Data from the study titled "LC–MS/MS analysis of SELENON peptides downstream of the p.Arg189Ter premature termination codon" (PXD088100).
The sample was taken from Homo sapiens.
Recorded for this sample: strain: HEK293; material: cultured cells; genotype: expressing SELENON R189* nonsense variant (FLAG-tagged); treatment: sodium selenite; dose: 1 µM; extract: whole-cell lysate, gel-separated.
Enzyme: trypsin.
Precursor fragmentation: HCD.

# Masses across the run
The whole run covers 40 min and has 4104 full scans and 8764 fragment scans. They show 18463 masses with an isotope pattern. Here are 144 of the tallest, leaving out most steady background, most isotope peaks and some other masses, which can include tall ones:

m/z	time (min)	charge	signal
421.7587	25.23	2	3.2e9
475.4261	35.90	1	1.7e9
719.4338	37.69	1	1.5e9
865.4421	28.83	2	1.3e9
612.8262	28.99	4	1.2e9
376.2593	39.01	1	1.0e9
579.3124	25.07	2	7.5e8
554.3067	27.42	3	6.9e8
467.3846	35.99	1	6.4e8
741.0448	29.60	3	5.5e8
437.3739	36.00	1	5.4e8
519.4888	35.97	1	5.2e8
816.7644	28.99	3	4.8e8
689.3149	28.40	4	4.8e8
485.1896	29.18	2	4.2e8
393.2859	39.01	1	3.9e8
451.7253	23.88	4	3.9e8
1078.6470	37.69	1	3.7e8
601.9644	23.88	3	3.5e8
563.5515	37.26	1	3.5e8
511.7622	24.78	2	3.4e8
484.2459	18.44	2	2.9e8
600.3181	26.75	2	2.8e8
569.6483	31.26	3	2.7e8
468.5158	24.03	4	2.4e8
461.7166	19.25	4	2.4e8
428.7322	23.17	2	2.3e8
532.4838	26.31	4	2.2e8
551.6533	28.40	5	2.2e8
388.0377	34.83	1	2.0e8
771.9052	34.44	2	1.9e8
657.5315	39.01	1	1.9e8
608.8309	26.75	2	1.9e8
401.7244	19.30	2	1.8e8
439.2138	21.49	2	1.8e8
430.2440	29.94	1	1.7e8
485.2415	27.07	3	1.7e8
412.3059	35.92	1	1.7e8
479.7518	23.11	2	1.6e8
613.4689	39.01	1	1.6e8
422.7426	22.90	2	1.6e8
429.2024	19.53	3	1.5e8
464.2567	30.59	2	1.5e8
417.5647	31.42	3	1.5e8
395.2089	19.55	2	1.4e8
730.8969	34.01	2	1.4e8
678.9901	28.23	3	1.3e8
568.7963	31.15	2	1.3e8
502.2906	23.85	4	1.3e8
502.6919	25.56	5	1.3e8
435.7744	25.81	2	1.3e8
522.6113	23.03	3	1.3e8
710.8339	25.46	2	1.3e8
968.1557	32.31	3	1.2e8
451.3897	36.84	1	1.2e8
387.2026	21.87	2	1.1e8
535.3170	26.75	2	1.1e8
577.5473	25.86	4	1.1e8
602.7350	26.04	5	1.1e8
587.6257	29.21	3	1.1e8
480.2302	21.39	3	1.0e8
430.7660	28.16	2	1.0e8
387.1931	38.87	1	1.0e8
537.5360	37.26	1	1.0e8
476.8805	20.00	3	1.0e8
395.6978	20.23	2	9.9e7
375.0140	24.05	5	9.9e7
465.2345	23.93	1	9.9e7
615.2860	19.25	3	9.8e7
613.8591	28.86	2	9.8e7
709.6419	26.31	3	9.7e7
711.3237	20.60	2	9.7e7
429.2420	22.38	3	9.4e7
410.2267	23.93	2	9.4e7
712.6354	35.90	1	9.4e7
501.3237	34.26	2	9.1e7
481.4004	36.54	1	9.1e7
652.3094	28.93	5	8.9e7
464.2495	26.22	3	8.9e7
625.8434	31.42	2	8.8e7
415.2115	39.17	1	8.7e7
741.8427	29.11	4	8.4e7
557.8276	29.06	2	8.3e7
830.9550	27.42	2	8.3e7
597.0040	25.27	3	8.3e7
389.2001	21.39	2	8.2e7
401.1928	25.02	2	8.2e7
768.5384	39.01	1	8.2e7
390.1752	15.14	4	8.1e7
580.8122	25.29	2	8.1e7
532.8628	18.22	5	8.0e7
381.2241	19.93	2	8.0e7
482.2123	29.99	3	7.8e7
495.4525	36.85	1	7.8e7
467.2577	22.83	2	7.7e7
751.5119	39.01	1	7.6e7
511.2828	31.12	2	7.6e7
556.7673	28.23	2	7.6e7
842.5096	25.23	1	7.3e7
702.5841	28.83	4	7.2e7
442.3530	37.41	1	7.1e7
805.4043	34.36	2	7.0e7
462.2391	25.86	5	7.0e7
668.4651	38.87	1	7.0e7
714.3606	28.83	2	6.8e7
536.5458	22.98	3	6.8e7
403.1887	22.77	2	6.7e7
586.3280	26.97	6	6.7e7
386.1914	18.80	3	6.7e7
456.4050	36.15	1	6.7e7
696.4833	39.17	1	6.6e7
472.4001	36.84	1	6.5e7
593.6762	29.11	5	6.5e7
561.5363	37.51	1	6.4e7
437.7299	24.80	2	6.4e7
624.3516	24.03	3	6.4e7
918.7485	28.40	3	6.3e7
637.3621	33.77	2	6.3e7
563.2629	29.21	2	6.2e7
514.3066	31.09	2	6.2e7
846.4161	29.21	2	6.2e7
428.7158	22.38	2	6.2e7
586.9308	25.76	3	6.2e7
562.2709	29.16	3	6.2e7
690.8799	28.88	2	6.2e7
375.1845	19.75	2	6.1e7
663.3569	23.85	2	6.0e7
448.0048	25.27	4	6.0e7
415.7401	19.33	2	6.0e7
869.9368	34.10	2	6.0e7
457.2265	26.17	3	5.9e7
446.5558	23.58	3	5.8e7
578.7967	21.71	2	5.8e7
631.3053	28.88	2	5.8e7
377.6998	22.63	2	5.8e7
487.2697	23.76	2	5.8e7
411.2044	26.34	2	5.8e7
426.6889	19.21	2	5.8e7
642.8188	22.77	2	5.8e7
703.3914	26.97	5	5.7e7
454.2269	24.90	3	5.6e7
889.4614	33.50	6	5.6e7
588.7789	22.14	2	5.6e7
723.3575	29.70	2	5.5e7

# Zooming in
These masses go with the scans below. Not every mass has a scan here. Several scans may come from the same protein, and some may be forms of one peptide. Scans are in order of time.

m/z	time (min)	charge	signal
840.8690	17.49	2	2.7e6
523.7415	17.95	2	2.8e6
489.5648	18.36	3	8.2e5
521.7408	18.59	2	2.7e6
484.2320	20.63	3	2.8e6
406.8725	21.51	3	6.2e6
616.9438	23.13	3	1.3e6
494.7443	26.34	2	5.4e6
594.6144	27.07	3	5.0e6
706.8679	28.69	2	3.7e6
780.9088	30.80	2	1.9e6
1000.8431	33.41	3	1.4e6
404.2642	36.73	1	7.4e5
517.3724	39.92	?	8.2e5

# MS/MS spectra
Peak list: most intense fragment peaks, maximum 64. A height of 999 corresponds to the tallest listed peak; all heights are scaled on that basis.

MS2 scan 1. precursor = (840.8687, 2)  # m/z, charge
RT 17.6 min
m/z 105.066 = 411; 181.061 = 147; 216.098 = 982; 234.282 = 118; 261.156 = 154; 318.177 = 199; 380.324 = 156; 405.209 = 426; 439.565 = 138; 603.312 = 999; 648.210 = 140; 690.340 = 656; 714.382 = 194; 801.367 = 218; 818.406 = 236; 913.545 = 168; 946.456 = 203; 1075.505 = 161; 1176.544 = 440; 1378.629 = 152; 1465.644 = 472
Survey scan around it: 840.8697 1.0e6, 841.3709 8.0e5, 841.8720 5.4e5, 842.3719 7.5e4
Peaks accounted for: y3 +GGK at 261.156; y4 +G at 318.177; y5 +S at 405.209; y7 +PT at 603.312; y8 +S at 690.340; y9 +Q at 818.406; y10 +Q at 946.456; y11 +E at 1075.505; y12 +T at 1176.544; y14 +SD at 1378.629; y15 +S at 1465.644; b2 +SQ at 216.098; y9-NH3 at 801.367
Possible identities: {"SQSSDTEQQSPTSGGGK": "99%"}

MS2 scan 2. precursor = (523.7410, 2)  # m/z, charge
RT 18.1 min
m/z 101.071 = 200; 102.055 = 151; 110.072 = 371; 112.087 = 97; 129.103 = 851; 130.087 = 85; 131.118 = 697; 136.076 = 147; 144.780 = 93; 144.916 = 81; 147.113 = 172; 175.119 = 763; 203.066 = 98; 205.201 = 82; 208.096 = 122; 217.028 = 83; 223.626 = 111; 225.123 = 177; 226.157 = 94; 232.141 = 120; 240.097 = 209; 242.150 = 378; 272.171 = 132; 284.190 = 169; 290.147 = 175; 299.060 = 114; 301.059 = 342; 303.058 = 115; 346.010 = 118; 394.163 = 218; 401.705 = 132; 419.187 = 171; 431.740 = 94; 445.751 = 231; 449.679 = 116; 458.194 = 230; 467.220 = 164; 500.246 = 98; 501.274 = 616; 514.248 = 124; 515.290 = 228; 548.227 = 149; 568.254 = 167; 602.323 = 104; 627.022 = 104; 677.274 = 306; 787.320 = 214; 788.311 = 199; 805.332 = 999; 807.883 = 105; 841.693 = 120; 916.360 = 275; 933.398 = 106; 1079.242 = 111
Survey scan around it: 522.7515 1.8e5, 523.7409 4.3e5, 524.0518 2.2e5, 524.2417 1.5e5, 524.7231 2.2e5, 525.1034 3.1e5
Peaks accounted for: y1 +R at 175.119; y2 +D at 290.147; y3 +E at 419.187; y4 +E at 548.227; y5 +E at 677.274; y6 +Q at 805.332; y7 +Q at 933.398; b2 +LQ at 242.150; y6-H2O at 787.320; y6-NH3 at 788.311; y6-H2O++ at 394.163; y7-NH3 at 916.360; y7-H2O++ at 458.194; b2-NH3 at 225.123; imm. Q at 101.071; imm. E at 102.055; imm. R-NH3 at 112.087
Possible identities: {"LQQEEEDR": "99%"}

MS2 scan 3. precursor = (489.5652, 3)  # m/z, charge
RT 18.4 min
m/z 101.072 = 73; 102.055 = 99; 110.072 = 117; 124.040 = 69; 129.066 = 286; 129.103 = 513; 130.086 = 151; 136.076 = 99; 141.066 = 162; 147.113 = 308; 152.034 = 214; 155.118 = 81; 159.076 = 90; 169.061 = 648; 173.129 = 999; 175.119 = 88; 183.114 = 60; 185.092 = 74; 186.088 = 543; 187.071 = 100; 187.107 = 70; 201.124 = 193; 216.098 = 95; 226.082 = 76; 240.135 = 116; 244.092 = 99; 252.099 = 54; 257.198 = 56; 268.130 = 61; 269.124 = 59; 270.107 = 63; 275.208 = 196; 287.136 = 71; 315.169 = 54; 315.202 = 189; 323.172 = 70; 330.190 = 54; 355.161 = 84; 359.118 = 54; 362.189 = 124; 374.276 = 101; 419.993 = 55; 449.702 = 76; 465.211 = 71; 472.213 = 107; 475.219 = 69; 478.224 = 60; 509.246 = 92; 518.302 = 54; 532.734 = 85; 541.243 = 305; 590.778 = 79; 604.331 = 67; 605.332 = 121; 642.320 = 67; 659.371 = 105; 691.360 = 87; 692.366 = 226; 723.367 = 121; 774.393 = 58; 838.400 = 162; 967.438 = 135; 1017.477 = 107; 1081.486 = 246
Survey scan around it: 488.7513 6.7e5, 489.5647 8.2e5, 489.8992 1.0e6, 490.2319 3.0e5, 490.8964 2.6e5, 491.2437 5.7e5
Peaks accounted for: y1 +K at 147.113; y2 +K at 275.208; y3 +V at 374.276; y6 +SM[+15.9949]D at 723.367; y6++ at 362.189; y7 +D at 838.400; y8 +E at 967.438; y9 +N at 1081.486; y9++ at 541.243; y10++ +V at 590.778; b2 +GQ at 186.088; b3 +T at 287.136; y1-H2O at 129.103; y1-NH3 at 130.086; y2-H2O at 257.198; y6-CH4SO at 659.371; y6-CH4SO++ at 330.190; y8-H2O++ at 475.219; y9-CH4SO++ at 509.246; y9-NH3++ at 532.734; b2-NH3 at 169.061; b3-H2O at 269.124; b3-NH3 at 270.107; NED internal at 359.118; imm. Q at 101.072; imm. E at 102.055
Possible identities: {"GQTVNEDSM[+15.9949]DVKK": "99%"}

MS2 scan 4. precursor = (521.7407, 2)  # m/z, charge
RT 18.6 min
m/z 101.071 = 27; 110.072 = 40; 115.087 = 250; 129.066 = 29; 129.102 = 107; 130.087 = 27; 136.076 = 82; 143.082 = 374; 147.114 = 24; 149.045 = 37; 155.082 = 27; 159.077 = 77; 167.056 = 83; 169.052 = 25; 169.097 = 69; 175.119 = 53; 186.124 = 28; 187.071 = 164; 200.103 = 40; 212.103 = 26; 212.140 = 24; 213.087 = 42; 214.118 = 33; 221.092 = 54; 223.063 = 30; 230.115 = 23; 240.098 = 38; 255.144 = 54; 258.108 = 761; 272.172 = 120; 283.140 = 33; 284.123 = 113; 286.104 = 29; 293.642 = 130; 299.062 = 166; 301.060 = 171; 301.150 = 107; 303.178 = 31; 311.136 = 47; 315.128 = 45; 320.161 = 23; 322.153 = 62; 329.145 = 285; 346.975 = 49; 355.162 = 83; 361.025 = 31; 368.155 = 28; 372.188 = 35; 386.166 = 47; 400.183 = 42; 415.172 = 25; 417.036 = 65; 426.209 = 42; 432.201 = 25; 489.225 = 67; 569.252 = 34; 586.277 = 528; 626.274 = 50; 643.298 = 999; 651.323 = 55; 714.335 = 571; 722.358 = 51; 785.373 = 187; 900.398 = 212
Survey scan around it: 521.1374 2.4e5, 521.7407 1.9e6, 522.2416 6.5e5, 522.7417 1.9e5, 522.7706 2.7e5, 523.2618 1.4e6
Peaks accounted for: y1 +R at 175.119; y2 +P at 272.172; y3 +C[+57.0215] at 432.201; y4 +G at 489.225; y5 +P at 586.277; y5++ at 293.642; y6 +G at 643.298; y6++ at 322.153; y7 +A at 714.335; y8 +A at 785.373; y9 +D at 900.398; b2 +AA at 143.082; b3 +D at 258.108; b4 +A at 329.145; b5 +A at 400.183; y2-NH3 at 255.144; y3-NH3 at 415.172; y5-NH3 at 569.252; y6-NH3 at 626.274; b3-H2O at 240.098; b4-H2O at 311.136; a2 at 115.087; a3 at 230.115; a4 at 301.150; a5 at 372.188; AG-CO internal at 101.071; AG internal at 129.066; GP internal at 155.082; AD-CO internal at 159.077; AD internal at 187.071; AAG internal at 200.103; GPG internal at 212.103; AGPG internal at 283.140; DAAG internal at 315.128
Possible identities: {"AADAAGPGC[+57.0215]PR": "99%"}

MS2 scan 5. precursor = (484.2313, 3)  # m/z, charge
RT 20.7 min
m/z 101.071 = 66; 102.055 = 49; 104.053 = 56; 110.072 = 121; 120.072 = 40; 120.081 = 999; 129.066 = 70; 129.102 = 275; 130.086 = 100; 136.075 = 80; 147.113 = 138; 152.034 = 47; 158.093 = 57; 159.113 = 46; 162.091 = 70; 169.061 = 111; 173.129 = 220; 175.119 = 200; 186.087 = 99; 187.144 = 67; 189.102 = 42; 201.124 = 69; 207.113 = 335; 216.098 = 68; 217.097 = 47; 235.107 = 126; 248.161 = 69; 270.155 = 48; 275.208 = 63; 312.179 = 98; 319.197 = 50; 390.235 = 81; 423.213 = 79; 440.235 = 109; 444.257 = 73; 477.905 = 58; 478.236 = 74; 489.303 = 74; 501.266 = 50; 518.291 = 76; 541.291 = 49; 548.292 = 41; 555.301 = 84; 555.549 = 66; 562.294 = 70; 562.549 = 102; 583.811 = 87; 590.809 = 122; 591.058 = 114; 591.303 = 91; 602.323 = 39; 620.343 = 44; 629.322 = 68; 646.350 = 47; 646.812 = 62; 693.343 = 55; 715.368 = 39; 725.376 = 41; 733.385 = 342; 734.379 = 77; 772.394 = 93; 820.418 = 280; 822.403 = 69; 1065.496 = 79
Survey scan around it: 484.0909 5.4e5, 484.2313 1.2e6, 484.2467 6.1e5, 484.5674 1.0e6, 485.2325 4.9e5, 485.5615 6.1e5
Compared with scan 3, this peptide measures about 16.00 Da lighter. Shared peaks include scan 3's b2, y1 and y2. Moved by the same mass: that scan's y7 to 822.403, y9 to 1065.496.
Peaks accounted for: y1 +K at 147.113; y2 +K at 275.208; y4 +DV at 489.303; y5 +M at 620.343; y7 +DS at 822.403; y9 +NE at 1065.496; b2 +GQ at 186.087; y1-H2O at 129.102; y1-NH3 at 130.086; b2-NH3 at 169.061; a2 at 158.093; imm. Q at 101.071; imm. E at 102.055; imm. M at 104.053
Possible identities: {"GQTVNEDSMDVKK": "90%"}
Looks chimeric with: FSSQQAATK, 2+, precursor 484.24. Ions: b2 at 235.107; y2 at 248.161; y3 at 319.197; y4 at 390.235; y5 at 518.291; y6 at 646.350; y7 at 733.385; y8 at 820.418

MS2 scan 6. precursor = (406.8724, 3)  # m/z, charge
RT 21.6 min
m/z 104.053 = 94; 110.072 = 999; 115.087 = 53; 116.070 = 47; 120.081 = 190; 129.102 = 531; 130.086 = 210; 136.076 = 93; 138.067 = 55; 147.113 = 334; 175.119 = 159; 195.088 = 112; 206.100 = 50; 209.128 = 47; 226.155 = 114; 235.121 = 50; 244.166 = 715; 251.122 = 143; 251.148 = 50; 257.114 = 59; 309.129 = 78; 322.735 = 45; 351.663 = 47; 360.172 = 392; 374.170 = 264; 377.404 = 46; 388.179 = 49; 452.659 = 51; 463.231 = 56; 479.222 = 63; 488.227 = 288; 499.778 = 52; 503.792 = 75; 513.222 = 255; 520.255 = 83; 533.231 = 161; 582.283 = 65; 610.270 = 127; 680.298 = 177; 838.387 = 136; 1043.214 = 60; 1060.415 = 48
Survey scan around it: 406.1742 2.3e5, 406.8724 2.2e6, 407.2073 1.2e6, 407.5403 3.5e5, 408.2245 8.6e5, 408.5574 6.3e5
Peaks accounted for: y1 +K at 147.113; y2 +P at 244.166; b2 +HG at 195.088; b3 +N at 309.129; b5 +FG at 513.222; b5++ at 257.114; b6 +P at 610.270; b7++ +H at 374.170; b9++ +LD at 488.227; y1-H2O at 129.102; y1-NH3 at 130.086; y2-H2O at 226.155; b9-H2O++ at 479.222; PH internal at 235.121; PHLD internal at 463.231; imm. H at 110.072; imm. F at 120.081
Possible identities: {"HGNFGPHLDPK": "99%"}

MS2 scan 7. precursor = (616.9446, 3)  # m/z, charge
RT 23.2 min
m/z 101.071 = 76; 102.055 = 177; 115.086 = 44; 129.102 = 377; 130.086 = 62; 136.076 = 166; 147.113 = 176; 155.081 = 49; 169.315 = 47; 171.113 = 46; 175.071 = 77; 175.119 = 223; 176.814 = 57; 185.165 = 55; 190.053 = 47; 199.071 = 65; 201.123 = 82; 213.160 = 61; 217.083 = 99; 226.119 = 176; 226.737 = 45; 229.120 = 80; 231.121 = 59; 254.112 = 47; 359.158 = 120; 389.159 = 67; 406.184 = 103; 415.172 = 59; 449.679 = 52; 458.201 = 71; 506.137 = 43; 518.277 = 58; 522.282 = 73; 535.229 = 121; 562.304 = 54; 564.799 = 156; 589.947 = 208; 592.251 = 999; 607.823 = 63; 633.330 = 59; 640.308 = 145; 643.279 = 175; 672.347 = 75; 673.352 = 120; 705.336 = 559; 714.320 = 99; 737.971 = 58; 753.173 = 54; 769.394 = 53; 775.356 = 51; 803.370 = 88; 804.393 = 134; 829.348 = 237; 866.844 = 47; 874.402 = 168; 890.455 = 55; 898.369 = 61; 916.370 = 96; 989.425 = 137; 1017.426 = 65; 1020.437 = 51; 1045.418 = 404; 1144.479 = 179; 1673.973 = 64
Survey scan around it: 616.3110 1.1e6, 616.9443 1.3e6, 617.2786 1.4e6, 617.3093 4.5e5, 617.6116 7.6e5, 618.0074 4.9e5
Peaks accounted for: y1 +R at 175.119; y3 +C[+57.0215]A at 406.184; y4 +E at 535.229; y5 +G at 592.251; y6 +L at 705.336; y7 +V at 804.393; b4 at 458.201; b6 +GQ at 643.279; b7 +A at 714.320; b8 +D at 829.348; b8++ at 415.172; b9 +S at 916.370; b10 +E at 1045.418; b11 +V at 1144.479; y3-NH3 at 389.159; b9-H2O at 898.369; b9-H2O++ at 449.679; a10 at 1017.426; LG internal at 171.113; VL-CO internal at 185.165; SE-H2O internal at 199.071; EV-CO internal at 201.123; VL internal at 213.160; SE internal at 217.083; EV internal at 229.120; imm. Q at 101.071; imm. E at 102.055
Possible identities: {"ARDDGQADSEVLGEC[+57.0215]AR": "99%"}

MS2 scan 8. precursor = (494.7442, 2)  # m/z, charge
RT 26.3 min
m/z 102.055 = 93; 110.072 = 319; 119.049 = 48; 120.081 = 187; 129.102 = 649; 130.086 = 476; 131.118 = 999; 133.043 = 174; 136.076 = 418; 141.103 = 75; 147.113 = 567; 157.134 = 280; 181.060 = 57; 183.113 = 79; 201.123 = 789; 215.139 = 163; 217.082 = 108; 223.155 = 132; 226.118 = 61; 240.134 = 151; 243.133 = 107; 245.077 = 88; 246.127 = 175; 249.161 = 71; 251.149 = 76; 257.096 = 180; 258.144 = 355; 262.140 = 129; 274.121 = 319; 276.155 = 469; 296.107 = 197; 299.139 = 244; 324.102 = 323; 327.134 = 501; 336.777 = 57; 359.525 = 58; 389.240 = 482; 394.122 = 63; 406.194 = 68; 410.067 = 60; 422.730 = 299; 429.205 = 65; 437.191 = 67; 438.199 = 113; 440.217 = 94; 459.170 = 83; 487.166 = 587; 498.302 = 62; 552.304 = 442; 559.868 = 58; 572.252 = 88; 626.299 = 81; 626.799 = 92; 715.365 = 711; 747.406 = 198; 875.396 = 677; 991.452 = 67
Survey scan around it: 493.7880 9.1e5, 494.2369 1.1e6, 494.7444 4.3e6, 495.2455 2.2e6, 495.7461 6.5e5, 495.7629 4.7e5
Peaks accounted for: y1 +K at 147.113; y2 +E at 276.155; y3 +I at 389.240; y4 +Y at 552.304; y5 +Y at 715.365; y6 +C[+57.0215] at 875.396; y6++ at 438.199; b2 +LC[+57.0215] at 274.121; b3 +Y at 437.191; y1-H2O at 129.102; y1-NH3 at 130.086; y2-H2O at 258.144; a2 at 246.127; YIE internal at 406.194; YYI internal at 440.217; C[+57.0215]YY internal at 487.166; imm. E at 102.055; imm. C(cam) at 133.043; imm. Y at 136.076
Possible identities: {"LC[+57.0215]YYIEK": "99%"}

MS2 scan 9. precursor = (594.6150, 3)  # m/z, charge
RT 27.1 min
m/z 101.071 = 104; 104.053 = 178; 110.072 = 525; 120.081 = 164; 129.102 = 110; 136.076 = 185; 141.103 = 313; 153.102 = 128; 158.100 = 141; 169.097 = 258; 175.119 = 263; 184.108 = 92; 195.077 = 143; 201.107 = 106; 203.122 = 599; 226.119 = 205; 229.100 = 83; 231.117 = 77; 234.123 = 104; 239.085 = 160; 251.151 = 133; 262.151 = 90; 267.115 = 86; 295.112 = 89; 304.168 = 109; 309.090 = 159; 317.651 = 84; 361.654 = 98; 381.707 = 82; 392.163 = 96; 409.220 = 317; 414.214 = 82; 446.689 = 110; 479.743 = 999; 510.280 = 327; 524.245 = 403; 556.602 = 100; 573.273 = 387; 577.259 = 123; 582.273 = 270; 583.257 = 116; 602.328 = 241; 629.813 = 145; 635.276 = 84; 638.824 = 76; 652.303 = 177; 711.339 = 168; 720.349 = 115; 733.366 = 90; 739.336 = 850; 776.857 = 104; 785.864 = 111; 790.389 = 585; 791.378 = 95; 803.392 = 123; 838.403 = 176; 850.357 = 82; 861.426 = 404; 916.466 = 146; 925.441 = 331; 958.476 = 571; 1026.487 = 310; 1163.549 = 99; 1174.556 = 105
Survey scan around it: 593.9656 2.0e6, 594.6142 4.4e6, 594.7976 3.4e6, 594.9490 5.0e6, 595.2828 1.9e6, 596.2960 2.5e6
Peaks accounted for: y1 +R at 175.119; y2 +S at 262.151; y3 +F at 409.220; y4 +D at 524.245; y5 +Q at 652.303; y6 +S at 739.336; y7 +V at 838.403; y8 +S at 925.441; y9 +T at 1026.487; y10 +H at 1163.549; y10++ at 582.273; y11++ +I at 638.824; y12++ +Y at 720.349; y13++ +M at 785.864; y14+++ +P at 556.602; y5-NH3 at 635.276; y5-H2O++ at 317.651; y6-NH3++ at 361.654; y10-H2O++ at 573.273; y11-H2O++ at 629.813; y12-H2O++ at 711.339; y13-H2O++ at 776.857; b2-NH3 at 195.077; a2 at 184.108; PM-CO internal at 201.107; PM internal at 229.100; IH internal at 251.151; MY-CO internal at 267.115; MY internal at 295.112; PMY internal at 392.163; YIH internal at 414.214; imm. Q at 101.071; imm. M at 104.053; imm. H at 110.072; imm. F at 120.081; imm. Y at 136.076
Possible identities: {"NPMYIHTSVSQDFSR": "99%"}
Looks chimeric with: MVPAGMGAGLER, 2+, precursor 594.80. Ions: b2 at 231.117; y6 at 602.328; y7 at 733.366; y8 at 790.389; y9 at 861.426; y10 at 958.476

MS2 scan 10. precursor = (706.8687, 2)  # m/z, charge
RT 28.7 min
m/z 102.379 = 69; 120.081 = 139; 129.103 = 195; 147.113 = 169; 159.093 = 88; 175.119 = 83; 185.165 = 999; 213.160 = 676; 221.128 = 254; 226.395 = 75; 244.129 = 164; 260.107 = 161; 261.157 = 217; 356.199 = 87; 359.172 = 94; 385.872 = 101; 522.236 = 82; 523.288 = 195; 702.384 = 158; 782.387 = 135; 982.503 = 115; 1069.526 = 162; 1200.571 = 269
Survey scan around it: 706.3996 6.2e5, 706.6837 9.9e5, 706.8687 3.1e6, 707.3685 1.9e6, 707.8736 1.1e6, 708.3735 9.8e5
Peaks accounted for: y1 +K at 147.113; y2 +N at 261.157; y4 +YV at 523.288; y6 +C[+57.0215]V at 782.387; y8 +TV at 982.503; y9 +S at 1069.526; y10 +M at 1200.571; b2 +IV at 213.160; y1-H2O at 129.103; y2-NH3 at 244.129; a2 at 185.165; VC[+57.0215] internal at 260.107; VC[+57.0215]V internal at 359.172; VC[+57.0215]VY internal at 522.236
Possible identities: {"IVMSTVC[+57.0215]VYVNK": "99%"}

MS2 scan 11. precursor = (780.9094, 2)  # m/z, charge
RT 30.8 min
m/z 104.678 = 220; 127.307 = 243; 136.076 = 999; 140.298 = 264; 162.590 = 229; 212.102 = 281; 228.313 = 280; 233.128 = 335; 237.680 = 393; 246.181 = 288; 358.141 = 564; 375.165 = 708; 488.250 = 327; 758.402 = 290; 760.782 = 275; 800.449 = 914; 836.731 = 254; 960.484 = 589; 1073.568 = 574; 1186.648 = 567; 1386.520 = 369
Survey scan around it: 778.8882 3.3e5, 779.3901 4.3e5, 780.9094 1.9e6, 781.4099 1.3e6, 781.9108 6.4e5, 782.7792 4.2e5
Peaks accounted for: y2 +VK at 246.181; y8 at 800.449; y9 +C[+57.0215] at 960.484; y10 +I at 1073.568; y11 +L at 1186.648; b2 +NP at 212.102; b3 +Y at 375.165; b4 +L at 488.250; b3-NH3 at 358.141; imm. Y at 136.076
Possible identities: {"NPYLIC[+57.0215]PATIGDVK": "90%"}

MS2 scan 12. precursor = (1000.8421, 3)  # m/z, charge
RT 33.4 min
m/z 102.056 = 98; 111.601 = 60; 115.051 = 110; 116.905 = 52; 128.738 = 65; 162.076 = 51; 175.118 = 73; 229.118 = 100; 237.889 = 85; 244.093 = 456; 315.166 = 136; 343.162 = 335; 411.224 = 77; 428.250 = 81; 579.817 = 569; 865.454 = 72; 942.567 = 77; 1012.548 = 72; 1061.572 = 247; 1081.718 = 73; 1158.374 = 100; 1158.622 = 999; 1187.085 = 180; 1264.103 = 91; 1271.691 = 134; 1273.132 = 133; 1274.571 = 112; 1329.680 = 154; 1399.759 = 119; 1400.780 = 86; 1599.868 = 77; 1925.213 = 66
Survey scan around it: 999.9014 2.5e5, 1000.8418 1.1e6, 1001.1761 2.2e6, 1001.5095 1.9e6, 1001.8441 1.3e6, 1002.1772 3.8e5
Peaks accounted for: y1 +R at 175.118; y8 at 865.454; y10 +PV at 1061.572; y11 +P at 1158.622; y11++ at 579.817; y12 +L at 1271.691; y13 +Q at 1399.759; y15 +SI at 1599.868; y19++ at 1012.548; y22++ +SFD at 1187.085; y24++ +TA at 1273.132; y25++ +I at 1329.680; b2 +GG at 115.051; b3 +E at 244.093; b4 +V at 343.162; a4 at 315.166; EV internal at 229.118; imm. E at 102.056
Possible identities: {"GGEVITASFDGETHSIQLPPVNSASFALR": "90%"}

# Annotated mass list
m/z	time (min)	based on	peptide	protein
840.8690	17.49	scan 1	SQSSDTEQQSPTSGGGK	EIF4B
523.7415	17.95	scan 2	LQQEEEDR	RNF169
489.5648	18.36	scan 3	GQTVNEDSM[+15.9949]DVKK	SCML2
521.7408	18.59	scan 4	AADAAGPGC[+57.0215]PR	RNF169
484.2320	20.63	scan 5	GQTVNEDSMDVKK	SCML2
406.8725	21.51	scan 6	HGNFGPHLDPK	SCML2
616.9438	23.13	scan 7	ARDDGQADSEVLGEC[+57.0215]AR	RNF169
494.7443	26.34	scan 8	LC[+57.0215]YYIEK	SCML2
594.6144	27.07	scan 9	NPMYIHTSVSQDFSR	SCML2
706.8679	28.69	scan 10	IVMSTVC[+57.0215]VYVNK	SCML2
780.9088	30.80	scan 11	NPYLIC[+57.0215]PATIGDVK	SCML2
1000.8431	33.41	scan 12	GGEVITASFDGETHSIQLPPVNSASFALR	SCML2
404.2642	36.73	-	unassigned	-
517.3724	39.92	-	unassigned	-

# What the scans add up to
- Scans 2, 4 and 7: 3 peptides of E3 ubiquitin-protein ligase RNF169 (RNF169, Q8NCN4). These scans cover residues 95-105, 118-134 and 663-670 of its 708 residues.
- Scans 3, 5, 6, 8, 9, 10, 11 and 12: 7 peptides of Sex comb on midleg-like protein 2 (SCML2, Q9UQR0). These scans cover residues 2-14, 185-198, 352-374, 419-447, 561-575 and 687-693 of its 700 residues.